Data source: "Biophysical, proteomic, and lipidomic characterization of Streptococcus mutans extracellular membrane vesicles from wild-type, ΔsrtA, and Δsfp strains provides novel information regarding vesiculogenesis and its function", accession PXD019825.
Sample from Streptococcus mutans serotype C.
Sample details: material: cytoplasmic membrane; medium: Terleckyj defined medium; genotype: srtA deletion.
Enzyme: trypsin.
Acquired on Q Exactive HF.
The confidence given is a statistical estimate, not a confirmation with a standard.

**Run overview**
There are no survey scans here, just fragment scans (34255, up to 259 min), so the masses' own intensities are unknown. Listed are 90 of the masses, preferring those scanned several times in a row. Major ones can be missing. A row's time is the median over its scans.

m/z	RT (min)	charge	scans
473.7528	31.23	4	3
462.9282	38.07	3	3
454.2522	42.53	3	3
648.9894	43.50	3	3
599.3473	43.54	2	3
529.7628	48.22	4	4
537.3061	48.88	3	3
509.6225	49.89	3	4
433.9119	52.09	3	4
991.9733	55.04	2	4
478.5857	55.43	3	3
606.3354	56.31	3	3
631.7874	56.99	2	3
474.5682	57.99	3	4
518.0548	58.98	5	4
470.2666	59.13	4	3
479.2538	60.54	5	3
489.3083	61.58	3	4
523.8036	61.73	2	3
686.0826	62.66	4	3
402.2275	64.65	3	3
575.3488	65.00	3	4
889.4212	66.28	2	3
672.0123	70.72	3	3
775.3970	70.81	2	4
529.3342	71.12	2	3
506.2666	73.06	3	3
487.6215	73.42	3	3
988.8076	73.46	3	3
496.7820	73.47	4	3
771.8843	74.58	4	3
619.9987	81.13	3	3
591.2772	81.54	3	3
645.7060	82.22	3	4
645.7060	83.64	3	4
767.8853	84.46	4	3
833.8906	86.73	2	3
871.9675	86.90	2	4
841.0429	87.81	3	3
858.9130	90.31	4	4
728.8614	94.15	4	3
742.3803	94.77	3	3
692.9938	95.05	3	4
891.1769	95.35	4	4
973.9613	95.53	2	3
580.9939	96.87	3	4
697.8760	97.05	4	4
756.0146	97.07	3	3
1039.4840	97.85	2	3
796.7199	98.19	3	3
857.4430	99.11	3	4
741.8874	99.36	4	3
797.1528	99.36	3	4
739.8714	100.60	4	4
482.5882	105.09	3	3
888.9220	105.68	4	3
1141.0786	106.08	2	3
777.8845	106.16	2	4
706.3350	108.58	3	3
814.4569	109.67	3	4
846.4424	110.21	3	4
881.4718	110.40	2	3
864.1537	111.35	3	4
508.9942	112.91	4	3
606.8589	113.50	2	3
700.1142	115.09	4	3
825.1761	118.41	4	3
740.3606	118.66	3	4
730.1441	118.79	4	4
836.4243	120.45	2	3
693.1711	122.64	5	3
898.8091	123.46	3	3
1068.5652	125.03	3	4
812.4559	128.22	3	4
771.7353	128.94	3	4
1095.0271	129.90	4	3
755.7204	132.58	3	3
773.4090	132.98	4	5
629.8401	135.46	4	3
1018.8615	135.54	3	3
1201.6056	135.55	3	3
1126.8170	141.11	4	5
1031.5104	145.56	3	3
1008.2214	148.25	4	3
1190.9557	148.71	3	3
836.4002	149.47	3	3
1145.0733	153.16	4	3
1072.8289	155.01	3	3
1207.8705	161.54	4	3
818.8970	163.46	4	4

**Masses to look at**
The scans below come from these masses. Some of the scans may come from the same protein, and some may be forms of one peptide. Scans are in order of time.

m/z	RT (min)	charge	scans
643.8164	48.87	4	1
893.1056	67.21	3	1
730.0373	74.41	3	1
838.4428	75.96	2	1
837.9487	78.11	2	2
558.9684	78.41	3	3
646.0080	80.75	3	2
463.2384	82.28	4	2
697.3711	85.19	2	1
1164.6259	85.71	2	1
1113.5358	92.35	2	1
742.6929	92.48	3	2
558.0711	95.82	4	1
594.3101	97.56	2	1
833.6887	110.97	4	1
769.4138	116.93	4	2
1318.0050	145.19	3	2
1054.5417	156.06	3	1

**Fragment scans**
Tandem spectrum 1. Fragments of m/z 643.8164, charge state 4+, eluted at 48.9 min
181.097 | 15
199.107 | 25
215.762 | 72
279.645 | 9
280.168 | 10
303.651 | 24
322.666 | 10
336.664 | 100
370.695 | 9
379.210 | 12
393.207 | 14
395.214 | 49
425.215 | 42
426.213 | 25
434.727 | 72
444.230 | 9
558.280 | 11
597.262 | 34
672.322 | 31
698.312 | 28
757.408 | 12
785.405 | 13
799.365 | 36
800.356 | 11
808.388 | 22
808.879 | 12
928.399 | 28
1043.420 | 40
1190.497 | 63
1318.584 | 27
Peak identities: 425.215: y3 +YSR, 597.262: y5 +GD, 698.312: y6 +T, 799.365: y7 +T, 928.399: y8 +E, 1043.420: y9 +D, 1190.497: y10 +F, 1318.584: y11 +K, 808.388: y14^2 +PTV, 395.214: b3 +RTH, 558.280: b4 +Y, 279.645: b4^2, 672.322: b5 +N, 336.664: b5^2, 785.405: b6 +L, 393.207: b6^2, 434.727: b7-18^2, 757.408: a6, 181.097: PT-18 internal, 199.107: PT internal
Potential peptides: {"RTHYNLTAPTVKFDETTGDYSR": "99%"}

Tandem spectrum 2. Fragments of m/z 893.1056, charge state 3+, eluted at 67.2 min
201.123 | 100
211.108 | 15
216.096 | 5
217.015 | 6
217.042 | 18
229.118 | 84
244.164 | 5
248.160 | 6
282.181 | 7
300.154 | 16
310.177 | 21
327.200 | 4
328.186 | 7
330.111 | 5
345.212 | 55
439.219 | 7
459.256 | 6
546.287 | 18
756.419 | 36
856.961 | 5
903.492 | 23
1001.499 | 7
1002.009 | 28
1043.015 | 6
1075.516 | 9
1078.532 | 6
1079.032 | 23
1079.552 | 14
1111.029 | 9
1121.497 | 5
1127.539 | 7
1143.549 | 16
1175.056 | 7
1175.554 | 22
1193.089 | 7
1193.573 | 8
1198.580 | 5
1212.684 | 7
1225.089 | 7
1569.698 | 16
Peak identities: 248.160: y2 +TK, 345.212: y3 +P, 459.256: y4 +N, 546.287: y5 +S, 756.419: y7 +PI, 903.492: y8 +F, 1212.684: y11 +PVI, 856.961: y15^2, 1001.499: y17^2 +C[+57.0215]E, 1175.056: y20^2 +EAM[+15.9949], 229.118: b2 +EV, 328.186: b3 +V, 327.200: y3-18, 211.108: b2-18, 310.177: b3-18, 439.219: b4-18, 201.123: a2, 216.096: NT internal, 300.154: VEA internal, 1002.009: y17^2 iso1, 1175.554: y20^2 iso1
Potential peptides: {"EVVEAM[+15.9949]C[+57.0215]ENTERPVIFPISNPTK at M+1": "90%"}

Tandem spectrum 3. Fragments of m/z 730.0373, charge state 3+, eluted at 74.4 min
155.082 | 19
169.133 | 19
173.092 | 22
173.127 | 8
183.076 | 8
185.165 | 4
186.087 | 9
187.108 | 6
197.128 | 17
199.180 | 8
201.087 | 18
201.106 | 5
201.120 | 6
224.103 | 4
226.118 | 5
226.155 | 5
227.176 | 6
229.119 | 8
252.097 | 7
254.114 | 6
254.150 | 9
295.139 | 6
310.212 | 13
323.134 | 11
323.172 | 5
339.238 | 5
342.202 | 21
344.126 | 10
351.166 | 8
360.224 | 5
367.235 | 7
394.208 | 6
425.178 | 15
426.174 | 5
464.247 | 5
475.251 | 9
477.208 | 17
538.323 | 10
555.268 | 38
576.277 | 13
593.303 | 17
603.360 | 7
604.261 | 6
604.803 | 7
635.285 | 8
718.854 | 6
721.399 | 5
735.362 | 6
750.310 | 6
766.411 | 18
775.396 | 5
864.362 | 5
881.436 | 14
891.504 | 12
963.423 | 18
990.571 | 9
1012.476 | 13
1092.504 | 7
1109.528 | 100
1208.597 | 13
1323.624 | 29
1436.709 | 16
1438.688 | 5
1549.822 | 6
Peak identities: 360.224: y3 +NVK, 475.251: y4 +D, 766.411: y6 +YK, 881.436: y7 +D, 1012.476: y8 +M, 1109.528: y9 +P, 555.268: y9^2, 1208.597: y10 +V, 604.803: y10^2, 1323.624: y11 +D, 1436.709: y12 +I, 718.854: y12^2, 775.396: y13^2 +L, 201.087: b2 +EA, 1092.504: y9-17, 183.076: b2-18, 254.114: b3-18, 425.178: b5-18, 735.362: b8-17, 173.092: a2, 155.082: GP internal, 169.133: PV-28 internal, 186.087: AN internal, 197.128: PV internal, 199.180: LI-28 internal, 227.176: LI internal, 229.119: ID internal, 254.150: GPV internal, 310.212: PVL internal, 342.202: LID internal, 344.126: PMD internal, 367.235: GPVL internal, 538.323: PVLID internal, 635.285: PMDYK internal, 750.310: PMDYKD internal
Potential peptides: {"EAANGPVLIDVPMDYKDNVK": "99%"}

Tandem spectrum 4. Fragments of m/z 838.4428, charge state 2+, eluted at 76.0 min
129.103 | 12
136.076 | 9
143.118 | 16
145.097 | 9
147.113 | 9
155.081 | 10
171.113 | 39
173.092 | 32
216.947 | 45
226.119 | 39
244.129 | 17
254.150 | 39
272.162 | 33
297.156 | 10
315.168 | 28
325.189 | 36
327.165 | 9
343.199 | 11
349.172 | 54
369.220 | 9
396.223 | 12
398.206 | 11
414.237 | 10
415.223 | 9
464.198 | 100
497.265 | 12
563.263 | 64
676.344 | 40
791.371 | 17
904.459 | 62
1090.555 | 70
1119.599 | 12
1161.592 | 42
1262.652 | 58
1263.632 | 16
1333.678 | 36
Peak identities: 147.113: y1 +K, 349.172: y3 +SD, 464.198: y4 +N[+0.9840], 563.263: y5 +V, 676.344: y6 +I, 791.371: y7 +D, 904.459: y8 +L, 1090.555: y10 +SV, 1161.592: y11 +A, 1262.652: y12 +T, 1333.678: y13 +A, 171.113: b2 +VA, 272.162: b3 +T, 343.199: b4 +A, 414.237: b5 +A, 129.103: y1-18, 244.129: y2-18, 254.150: b3-18, 325.189: b4-18, 396.223: b5-18, 497.265: b6-18, 143.118: a2, 145.097: AT-28 internal, 155.081: AT-18 internal, 173.092: AT internal, 315.168: ATAA internal
Potential peptides: {"VATAATASVLDIVN[+0.9840]SDK": "99%"}

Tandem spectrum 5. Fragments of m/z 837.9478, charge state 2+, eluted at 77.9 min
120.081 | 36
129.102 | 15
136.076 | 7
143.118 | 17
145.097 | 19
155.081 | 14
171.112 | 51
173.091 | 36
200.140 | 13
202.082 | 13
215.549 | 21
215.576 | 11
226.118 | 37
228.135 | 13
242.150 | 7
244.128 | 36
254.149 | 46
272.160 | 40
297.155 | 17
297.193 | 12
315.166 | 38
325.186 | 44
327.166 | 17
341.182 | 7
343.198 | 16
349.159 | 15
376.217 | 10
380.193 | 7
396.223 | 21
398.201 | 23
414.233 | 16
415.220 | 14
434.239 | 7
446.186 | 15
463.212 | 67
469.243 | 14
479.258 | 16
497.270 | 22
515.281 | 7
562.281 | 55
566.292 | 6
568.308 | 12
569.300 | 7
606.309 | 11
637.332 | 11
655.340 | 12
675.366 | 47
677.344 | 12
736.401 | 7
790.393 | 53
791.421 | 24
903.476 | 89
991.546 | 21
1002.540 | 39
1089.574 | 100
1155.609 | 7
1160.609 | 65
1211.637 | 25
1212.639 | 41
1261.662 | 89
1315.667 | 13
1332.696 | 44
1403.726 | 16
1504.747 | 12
Relative to scan 4, this peptide measures about 0.99 Da lighter. The peaks in common include that scan's b2, b3, b4 and b5. Shifted by that mass: scan 4's y4 to 463.212, y5 to 562.281, y6 to 675.366, y7 to 790.393, y8 to 903.476.
Peak identities: 463.212: y4, 562.281: y5 +V, 675.366: y6 +I, 790.393: y7 +D, 903.476: y8 +L, 1002.540: y9 +V, 1089.574: y10 +S, 1160.609: y11 +A, 1261.662: y12 +T, 1332.696: y13 +A, 1403.726: y14 +A, 171.112: b2 +VA, 272.160: b3 +T, 343.198: b4 +A, 414.233: b5 +A, 515.281: b6 +T, 129.102: y1-18, 244.128: y2-18, 446.186: y4-17, 1315.667: y13-17, 254.149: b3-18, 325.186: b4-18, 396.223: b5-18, 497.270: b6-18, 568.308: b7-18, 655.340: b8-18, 143.118: a2, 145.097: AT-28 internal, 155.081: AT-18 internal, 173.091: AT internal, 202.082: NS internal, 315.166: ATAA internal, 415.220: SVLD internal
Potential peptides: {"VATAATASVLDIVNSDK": "99%"}

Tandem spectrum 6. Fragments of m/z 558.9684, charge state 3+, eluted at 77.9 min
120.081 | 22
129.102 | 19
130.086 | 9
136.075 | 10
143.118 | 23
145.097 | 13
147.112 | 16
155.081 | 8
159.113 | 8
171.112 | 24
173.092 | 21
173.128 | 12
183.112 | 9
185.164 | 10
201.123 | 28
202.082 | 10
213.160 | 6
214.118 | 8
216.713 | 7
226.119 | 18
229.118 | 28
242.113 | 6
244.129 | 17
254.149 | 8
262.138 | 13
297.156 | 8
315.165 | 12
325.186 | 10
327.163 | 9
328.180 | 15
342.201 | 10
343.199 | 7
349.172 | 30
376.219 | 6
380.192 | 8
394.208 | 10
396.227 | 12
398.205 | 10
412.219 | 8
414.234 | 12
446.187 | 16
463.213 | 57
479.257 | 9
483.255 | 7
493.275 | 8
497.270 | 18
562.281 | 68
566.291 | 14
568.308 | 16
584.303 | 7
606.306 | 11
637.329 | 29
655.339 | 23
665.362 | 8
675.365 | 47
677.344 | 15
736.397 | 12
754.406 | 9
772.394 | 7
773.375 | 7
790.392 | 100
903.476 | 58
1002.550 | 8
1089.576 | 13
The same neutral mass as scan 5, in a different charge state and at about the same time. Shared peaks include that scan's b5, y4, y5, y6, y7, y8, y9 and y10.
Peak identities: 147.112: y1 +K, 262.138: y2 +D, 349.172: y3 +S, 463.213: y4 +N, 562.281: y5 +V, 675.365: y6 +I, 790.392: y7 +D, 903.476: y8 +L, 1002.550: y9 +V, 1089.576: y10 +S, 171.112: b2 +VA, 343.199: b4 +TA, 414.234: b5 +A, 129.102: y1-18, 130.086: y1-17, 244.129: y2-18, 446.187: y4-17, 254.149: b3-18, 325.186: b4-18, 396.227: b5-18, 497.270: b6-18, 568.308: b7-18, 655.339: b8-18, 754.406: b9-18, 143.118: a2, 145.097: AT-28 internal, 155.081: AT-18 internal, 173.092: AT internal, 185.164: VL-28 internal, 201.123: LD-28 internal, 202.082: NS internal, 213.160: VL internal, 214.118: VN internal, 229.118: LD internal, 315.165: ATAA internal, 342.201: LDI internal
Potential peptides: {"VATAATASVLDIVNSDK": "99%"}

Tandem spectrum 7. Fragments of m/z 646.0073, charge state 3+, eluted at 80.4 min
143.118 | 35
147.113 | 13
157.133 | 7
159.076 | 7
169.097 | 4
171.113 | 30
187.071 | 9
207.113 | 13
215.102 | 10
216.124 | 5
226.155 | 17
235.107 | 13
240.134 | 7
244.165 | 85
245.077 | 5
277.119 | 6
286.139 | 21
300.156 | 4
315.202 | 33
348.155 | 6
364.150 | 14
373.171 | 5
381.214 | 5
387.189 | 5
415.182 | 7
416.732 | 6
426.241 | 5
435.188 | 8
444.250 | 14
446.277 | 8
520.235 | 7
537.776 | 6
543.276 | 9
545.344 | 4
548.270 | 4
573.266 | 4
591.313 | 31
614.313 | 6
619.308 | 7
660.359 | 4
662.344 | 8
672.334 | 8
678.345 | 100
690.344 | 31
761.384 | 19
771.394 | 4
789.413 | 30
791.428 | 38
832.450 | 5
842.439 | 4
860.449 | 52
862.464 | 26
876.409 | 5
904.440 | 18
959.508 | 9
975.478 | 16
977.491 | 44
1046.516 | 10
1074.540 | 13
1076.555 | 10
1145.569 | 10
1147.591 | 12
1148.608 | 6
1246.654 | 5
Peak identities: 147.113: y1 +K, 244.165: y2 +P, 315.202: y3 +A, 591.313: y5 +FE, 678.345: y6 +S, 791.428: y7 +L, 862.464: y8 +A, 977.491: y9 +D, 1076.555: y10 +V, 1147.591: y11 +A, 1246.654: y12 +V, 171.113: b2 +VA, 286.139: b3 +D, 415.182: b4 +E, 543.276: b5 +K, 690.344: b6 +F, 789.413: b7 +V, 860.449: b8 +A, 1074.540: b10 +VD, 537.776: b10^2, 226.155: y2-18, 672.334: b6-18, 771.394: b7-18, 842.439: b8-18, 143.118: a2, 387.189: a4, 832.450: a8, 159.076: AD-28 internal, 169.097: AP internal, 187.071: AD internal, 207.113: SF-28 internal, 215.102: VD internal, 235.107: SF internal, 245.077: DE internal, 277.119: FE internal, 300.156: DAL internal, 348.155: FEA internal, 364.150: SFE internal, 373.171: DEK internal, 435.188: SFEA internal, 446.277: KFVA internal
Potential peptides: {"VADEKFVAVDALSFEAPK": "99%"}

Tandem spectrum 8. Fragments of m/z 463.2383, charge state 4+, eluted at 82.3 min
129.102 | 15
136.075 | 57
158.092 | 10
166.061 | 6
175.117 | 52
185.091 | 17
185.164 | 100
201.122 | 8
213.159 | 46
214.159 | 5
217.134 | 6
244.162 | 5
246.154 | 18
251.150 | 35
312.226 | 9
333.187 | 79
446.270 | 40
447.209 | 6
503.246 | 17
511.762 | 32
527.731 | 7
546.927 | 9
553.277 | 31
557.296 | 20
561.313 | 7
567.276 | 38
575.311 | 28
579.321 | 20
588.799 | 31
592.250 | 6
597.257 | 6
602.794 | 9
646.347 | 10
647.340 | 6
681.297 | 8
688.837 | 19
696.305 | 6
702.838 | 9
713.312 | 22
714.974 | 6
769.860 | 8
Peak identities: 175.117: y1 +R, 246.154: y2 +A, 333.187: y3 +S, 446.270: y4 +L, 575.311: y5 +E, 646.347: y6 +A, 592.250: y11^2, 713.312: y13^2 +LE, 769.860: y14^2 +I, 213.159: b2 +VL, 312.226: b3 +V, 158.092: y1-17, 557.296: y5-18, 185.164: a2, 201.122: LS internal
Potential peptides: {"VLVILEEGNQAAELSAR plus a calcium ion in place of two protons (+37.947 Da), site not determined": "90%"}

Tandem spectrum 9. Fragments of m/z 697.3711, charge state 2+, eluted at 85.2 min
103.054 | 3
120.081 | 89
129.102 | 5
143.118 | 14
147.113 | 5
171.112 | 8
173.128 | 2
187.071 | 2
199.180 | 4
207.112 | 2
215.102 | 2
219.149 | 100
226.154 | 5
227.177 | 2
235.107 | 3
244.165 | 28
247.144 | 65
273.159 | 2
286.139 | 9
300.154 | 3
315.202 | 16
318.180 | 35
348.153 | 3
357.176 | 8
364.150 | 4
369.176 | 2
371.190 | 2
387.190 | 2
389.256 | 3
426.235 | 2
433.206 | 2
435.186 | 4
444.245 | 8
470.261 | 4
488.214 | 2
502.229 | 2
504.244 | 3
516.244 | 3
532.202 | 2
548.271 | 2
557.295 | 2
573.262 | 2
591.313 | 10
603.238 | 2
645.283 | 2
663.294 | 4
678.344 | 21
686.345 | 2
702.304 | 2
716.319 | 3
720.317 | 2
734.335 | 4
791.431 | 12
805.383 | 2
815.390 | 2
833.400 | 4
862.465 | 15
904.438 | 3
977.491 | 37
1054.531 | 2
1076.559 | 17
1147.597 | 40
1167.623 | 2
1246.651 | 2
Against scan 7, the neutral mass is about 542.27 Da lighter. Recurring here: that scan's y3, y5, y6, y7, y8, y9, y10 and y11. Shifted by that mass: scan 7's b7 to 247.144 (b2 here), b8 to 318.180 (b3 here).
Peak identities: 147.113: y1 +K, 244.165: y2 +P, 315.202: y3 +A, 444.245: y4 +E, 591.313: y5 +F, 678.344: y6 +S, 791.431: y7 +L, 862.465: y8 +A, 977.491: y9 +D, 1076.559: y10 +V, 1147.597: y11 +A, 247.144: b2 +FV, 318.180: b3 +A, 129.102: y1-18, 226.154: y2-18, 426.235: y4-18, 219.149: a2, 143.118: VA-28 internal, 171.112: VA internal, 187.071: DA internal, 207.112: SF-28 internal, 215.102: VD internal, 235.107: SF internal, 286.139: AVD internal, 300.154: DAL internal, 348.153: FEA internal, 357.176: AVDA internal, 364.150: SFE internal, 435.186: SFEA internal, 120.081: immonium F
Potential peptides: {"FVAVDALSFEAPK": "99%"}

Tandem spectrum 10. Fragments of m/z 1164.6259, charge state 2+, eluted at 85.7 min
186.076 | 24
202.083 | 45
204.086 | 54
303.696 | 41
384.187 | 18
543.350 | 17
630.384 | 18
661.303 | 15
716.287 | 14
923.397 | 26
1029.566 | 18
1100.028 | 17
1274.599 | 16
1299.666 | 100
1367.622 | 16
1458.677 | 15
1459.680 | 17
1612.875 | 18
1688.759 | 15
Peak identities: 543.350: y5, 630.384: y6 +S, 1299.666: y12, 1612.875: y15 +LSI, 1029.566: b11
Potential peptides: {"AGKPGASFLSIPQDITDSPVTVK": "60%"}

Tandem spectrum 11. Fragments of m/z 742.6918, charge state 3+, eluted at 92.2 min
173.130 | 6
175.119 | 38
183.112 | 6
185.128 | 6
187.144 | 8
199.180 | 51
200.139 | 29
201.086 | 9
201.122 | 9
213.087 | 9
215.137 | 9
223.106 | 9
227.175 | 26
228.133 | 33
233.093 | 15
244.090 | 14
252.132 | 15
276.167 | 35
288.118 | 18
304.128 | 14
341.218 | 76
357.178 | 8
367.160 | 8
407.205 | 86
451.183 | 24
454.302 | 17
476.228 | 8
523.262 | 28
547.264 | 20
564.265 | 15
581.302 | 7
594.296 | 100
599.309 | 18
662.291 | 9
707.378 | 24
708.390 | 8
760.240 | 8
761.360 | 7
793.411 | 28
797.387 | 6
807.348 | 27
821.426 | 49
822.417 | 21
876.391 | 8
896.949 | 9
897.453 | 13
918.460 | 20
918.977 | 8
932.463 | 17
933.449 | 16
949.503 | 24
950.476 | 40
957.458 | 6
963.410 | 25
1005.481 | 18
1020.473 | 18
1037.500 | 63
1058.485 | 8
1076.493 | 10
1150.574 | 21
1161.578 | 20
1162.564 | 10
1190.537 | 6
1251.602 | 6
Peak identities: 175.119: y1 +R, 523.262: y4 +NAY, 594.296: y5 +A, 707.378: y6 +I, 821.426: y7 +N, 950.476: y8 +E, 1037.500: y9 +S, 1150.574: y10 +L, 451.183: b4, 564.265: b5 +I, 807.348: b7 +QD, 1076.493: b10 +PAT, 932.463: y8-18, 933.449: y8-17, 1020.473: y9-17, 233.093: b2-18, 304.128: b3-18, 1058.485: b10-18, 223.106: a2, 173.130: LS-28 internal, 183.112: LS-18 internal, 185.128: IA internal, 187.144: TL-28 internal, 200.139: NI-28 internal, 201.086: AE internal, 201.122: LS internal, 213.087: DP internal, 215.137: TL internal, 228.133: NI internal, 288.118: SAE internal, 357.178: IQD internal
Potential peptides: {"YSAEIQDPATLSENIANAYR": "99%"}

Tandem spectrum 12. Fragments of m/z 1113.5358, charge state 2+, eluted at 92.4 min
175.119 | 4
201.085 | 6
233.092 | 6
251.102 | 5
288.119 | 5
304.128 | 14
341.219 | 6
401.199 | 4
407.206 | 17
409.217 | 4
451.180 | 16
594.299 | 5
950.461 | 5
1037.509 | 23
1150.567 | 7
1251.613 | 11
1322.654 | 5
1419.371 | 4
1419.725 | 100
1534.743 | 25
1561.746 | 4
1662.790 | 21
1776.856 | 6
Same neutral mass as scan 11, in a different charge state and at about the same time. Recurring here: scan 11's b4, y1, y5, y8, y9 and y10.
Peak identities: 175.119: y1 +R, 409.217: y3 +AY, 594.299: y5 +AN, 950.461: y8 +ENI, 1037.509: y9 +S, 1150.567: y10 +L, 1251.613: y11 +T, 1322.654: y12 +A, 1419.725: y13 +P, 1534.743: y14 +D, 1662.790: y15 +Q, 251.102: b2 +YS, 451.180: b4 +AE, 233.092: b2-18, 304.128: b3-18, 201.085: AE internal, 288.119: SAE internal, 401.199: SAEI internal
Potential peptides: {"YSAEIQDPATLSENIANAYR": "99%"}

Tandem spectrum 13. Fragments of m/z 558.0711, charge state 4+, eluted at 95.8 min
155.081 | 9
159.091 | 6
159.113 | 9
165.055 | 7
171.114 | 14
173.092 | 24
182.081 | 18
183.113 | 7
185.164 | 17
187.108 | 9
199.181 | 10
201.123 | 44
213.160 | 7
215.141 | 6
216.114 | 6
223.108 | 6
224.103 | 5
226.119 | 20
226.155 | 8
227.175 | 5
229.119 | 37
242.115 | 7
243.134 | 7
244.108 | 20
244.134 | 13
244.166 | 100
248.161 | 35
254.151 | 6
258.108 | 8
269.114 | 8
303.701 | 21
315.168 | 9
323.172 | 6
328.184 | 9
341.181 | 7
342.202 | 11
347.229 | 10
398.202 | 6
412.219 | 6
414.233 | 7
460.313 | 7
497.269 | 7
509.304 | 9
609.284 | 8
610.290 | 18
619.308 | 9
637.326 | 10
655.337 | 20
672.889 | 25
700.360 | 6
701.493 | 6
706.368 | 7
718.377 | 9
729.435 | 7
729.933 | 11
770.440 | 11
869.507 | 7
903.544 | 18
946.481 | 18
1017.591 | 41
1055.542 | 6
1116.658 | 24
Against scan 6, this peptide measures about 554.37 Da heavier. Shared peaks include that scan's b2 and b5. Shifted by that mass: that scan's y1 to 701.493 (y6 here), y3 to 903.544 (y8 here), y4 to 1017.591 (y9 here), y5 to 1116.658 (y10 here).
Peak identities: 248.161: y2 +TK, 347.229: y3 +V, 460.313: y4 +L, 701.493: y6 +KL, 903.544: y8 +SD, 1017.591: y9 +N, 509.304: y9^2, 1116.658: y10 +V, 672.889: y12^2 +DI, 729.435: y13^2 +L, 171.114: b2 +VA, 414.233: b5 +TAA, 770.440: y14-17^2, 254.151: b3-18, 497.269: b6-18, 655.337: b8-18, 244.166: a3, 155.081: AT-18 internal, 159.113: SV-28 internal, 173.092: AT internal, 183.113: VT-18 internal, 185.164: VL-28 internal, 187.108: SV internal, 199.181: LL-28 internal, 201.123: VT internal, 213.160: VL internal, 227.175: LL internal, 229.119: LD internal, 315.168: ATAA internal, 328.184: VLD internal, 342.202: LDI internal, 729.933: y13^2 iso1
Potential peptides: {"VATAATASVLDIVNSDKLLVTK": "99%"}

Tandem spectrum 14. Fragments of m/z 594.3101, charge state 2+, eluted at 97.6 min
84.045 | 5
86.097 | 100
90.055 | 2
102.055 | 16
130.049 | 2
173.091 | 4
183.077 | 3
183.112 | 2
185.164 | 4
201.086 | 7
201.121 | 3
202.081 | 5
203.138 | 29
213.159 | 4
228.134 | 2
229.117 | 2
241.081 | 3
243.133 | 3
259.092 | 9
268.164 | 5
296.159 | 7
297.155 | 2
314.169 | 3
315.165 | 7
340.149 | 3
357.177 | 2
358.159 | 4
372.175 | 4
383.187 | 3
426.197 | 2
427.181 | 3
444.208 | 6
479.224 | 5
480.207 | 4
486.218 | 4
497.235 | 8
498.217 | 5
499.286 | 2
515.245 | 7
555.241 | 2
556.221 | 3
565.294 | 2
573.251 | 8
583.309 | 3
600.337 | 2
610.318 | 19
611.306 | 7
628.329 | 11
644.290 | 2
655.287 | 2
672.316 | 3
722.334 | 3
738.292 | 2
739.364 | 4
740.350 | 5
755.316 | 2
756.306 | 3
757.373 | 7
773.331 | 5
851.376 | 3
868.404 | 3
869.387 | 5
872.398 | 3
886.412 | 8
Peak identities: 90.055: y1 +A, 203.138: y2 +L, 201.086: b2 +EA, 314.169: b3 +I, 515.245: b5 +SN, 628.329: b6 +I, 757.373: b7 +E, 886.412: b8 +E, 183.077: b2-18, 296.159: b3-18, 383.187: b4-18, 497.235: b5-18, 498.217: b5-17, 610.318: b6-18, 611.306: b6-17, 739.364: b7-18, 740.350: b7-17, 868.404: b8-18, 869.387: b8-17, 102.055: a1, 173.091: a2, 600.337: a6, 183.112: IS-18 internal, 185.164: VL-28 internal, 201.121: IS internal, 202.081: SN internal, 213.159: VL internal, 228.134: NI internal, 229.117: EV internal, 241.081: EE-18 internal, 243.133: IE internal, 259.092: EE internal, 297.155: ISN-18 internal, 315.165: ISN internal, 340.149: EEV-18 internal, 357.177: NIE internal, 358.159: EEV internal, 372.175: IEE internal, 444.208: SNIE internal, 486.218: NIEE internal, 84.045: immonium E-18, 86.097: immonium L/I
Potential peptides: {"EAISNIEEVLA": "99%"}

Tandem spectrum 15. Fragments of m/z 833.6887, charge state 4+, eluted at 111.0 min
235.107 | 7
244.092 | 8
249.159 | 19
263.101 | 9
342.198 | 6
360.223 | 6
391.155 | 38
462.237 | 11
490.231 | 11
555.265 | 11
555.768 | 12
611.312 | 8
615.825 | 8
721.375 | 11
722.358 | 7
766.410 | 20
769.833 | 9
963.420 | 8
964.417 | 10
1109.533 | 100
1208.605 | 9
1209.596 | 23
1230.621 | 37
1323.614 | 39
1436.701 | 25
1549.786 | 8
Compared with scan 3, this peptide measures about 1143.64 Da heavier. The peaks in common include that scan's y3, y6, y9, y9^2, y10, y11 and y12.
Peak identities: 360.223: y3 +NVK, 766.410: y6 +YKD, 1109.533: y9 +PMD, 555.265: y9^2, 1208.605: y10 +V, 1323.614: y11 +D, 1436.701: y12 +I, 1549.786: y13 +L, 263.101: b2 +FD, 391.155: b3 +Q, 490.231: b4 +V, 235.107: a2, 244.092: DQ internal, 342.198: LID internal, 555.768: y9^2 iso1
Potential peptides: {"FDQVLQTALKEAANGPVLIDVPMDYKDNVK": "90%"}

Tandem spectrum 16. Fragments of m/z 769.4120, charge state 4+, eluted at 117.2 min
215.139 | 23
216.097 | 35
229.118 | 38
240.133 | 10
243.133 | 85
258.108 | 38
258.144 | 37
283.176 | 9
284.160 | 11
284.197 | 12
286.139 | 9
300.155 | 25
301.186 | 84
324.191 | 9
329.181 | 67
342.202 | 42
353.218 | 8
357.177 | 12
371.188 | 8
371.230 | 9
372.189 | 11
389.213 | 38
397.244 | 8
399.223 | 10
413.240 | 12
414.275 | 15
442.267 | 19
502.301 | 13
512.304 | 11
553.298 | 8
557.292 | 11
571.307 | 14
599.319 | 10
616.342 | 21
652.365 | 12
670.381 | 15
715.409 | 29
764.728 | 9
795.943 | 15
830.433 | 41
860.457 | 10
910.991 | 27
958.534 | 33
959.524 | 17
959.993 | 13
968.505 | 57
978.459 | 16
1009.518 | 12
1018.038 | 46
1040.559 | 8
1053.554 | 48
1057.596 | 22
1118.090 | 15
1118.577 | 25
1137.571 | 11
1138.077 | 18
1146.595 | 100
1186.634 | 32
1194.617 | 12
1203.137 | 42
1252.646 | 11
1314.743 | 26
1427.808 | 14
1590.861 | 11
Peak identities: -
Potential peptides: not identified

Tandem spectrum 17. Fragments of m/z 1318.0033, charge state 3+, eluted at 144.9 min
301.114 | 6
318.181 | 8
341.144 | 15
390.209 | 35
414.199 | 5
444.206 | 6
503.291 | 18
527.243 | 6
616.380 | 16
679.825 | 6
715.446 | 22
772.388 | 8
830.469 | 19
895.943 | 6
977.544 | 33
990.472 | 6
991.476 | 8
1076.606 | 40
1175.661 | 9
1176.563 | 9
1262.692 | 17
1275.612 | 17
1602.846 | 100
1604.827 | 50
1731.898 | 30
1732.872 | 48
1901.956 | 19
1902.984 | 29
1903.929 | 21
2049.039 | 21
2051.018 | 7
Peak identities: 390.209: y3 +SQR, 503.291: y4 +I, 616.380: y5 +I, 715.446: y6 +V, 830.469: y7 +D, 977.544: y8 +F, 1076.606: y9 +V, 1175.661: y10 +V, 1262.692: y11 +S, 1602.846: y14 +PNE, 1731.898: y15 +E, 2049.039: y18 +FGI, 990.472: b9, 1176.563: b11 +GE, 1275.612: b12 +V, 895.943: b17^2, 1903.929: b18 +I, 2051.018: b19 +F, 772.388: b7-18, 679.825: b13-18^2, 318.181: IFG internal, 341.144: EPN internal, 527.243: PNESV internal
Potential peptides: {"LFDQTGKEAGEVTLN[+0.9840]DAIFGIEPNESVVFDVIISQR": "50%", "LFDQTGKEAGEVTLNDAIFGIEPNESVVFDVIISQR at M+1": "30%"}

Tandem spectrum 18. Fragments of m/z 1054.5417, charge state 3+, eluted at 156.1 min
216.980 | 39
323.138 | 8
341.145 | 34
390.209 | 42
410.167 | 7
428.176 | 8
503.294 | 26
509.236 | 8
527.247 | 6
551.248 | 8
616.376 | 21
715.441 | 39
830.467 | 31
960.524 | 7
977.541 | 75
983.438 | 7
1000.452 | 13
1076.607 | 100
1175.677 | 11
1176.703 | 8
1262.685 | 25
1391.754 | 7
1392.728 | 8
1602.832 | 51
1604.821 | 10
Peak identities: 390.209: y3 +SQR, 503.294: y4 +I, 616.376: y5 +I, 715.441: y6 +V, 830.467: y7 +D, 977.541: y8 +F, 1076.607: y9 +V, 1175.677: y10 +V, 1391.754: y12 +ES, 1602.832: y14 +PN, 1000.452: b10, 960.524: y8-17, 983.438: b10-17, 341.145: EPN internal, 428.176: PNES internal, 527.247: PNESV internal
Potential peptides: {"EAGEVTLNDAIFGIEPNESVVFDVIISQR": "90%"}

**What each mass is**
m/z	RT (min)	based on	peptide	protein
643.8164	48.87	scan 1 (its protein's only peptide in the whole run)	RTHYNLTAPTVKFDETTGDYSR	rpmF (rests on one peptide)
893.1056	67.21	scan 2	EVVEAM[+15.9949]C[+57.0215]ENTERPVIFPISNPTK at M+1	Malolactic enzyme (A0AAX1K1Q5)
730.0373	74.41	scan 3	EAANGPVLIDVPMDYKDNVK	alsS
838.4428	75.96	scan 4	VATAATASVLDIVN[+0.9840]SDK	rplD
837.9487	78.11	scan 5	VATAATASVLDIVNSDK	rplD
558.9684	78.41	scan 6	VATAATASVLDIVNSDK	rplD
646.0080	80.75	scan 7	VADEKFVAVDALSFEAPK	rplD
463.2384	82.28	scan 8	VLVILEEGNQAAELSAR and a calcium ion in place of two protons (+37.947 Da), position not fixed by the fragments	rplD
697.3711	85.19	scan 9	FVAVDALSFEAPK	rplD
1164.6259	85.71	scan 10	AGKPGASFLSIPQDITDSPVTVK (uncertain)	alsS, if the peptide is right
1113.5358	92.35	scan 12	YSAEIQDPATLSENIANAYR	alsS
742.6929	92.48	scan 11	YSAEIQDPATLSENIANAYR	alsS
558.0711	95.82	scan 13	VATAATASVLDIVNSDKLLVTK	rplD
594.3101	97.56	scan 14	EAISNIEEVLA	rplD
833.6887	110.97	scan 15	FDQVLQTALKEAANGPVLIDVPMDYKDNVK	alsS
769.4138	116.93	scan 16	unknown	-
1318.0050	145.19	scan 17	LFDQTGKEAGEVTLN[+0.9840]DAIFGIEPNESVVFDVIISQR (uncertain)	rplD, if the peptide is right
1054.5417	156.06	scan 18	EAGEVTLNDAIFGIEPNESVVFDVIISQR	rplD

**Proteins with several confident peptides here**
- Scans 3, 11, 12 and 15: 3 peptides of Alpha-acetolactate synthase (alsS, Q8DTA6). These scans cover residues 131-150 and 519-548 of its 559 residues. Scan 10 may belong here too.
- Scans 4, 5, 6, 7, 8, 9, 13, 14 and 18: 7 peptides of Large ribosomal subunit protein uL4 (rplD, A0AAX1K1J5). These scans cover residues 13-41, 118-135, 152-168 and 175-207 of its 207 residues. Scan 17 may belong here too.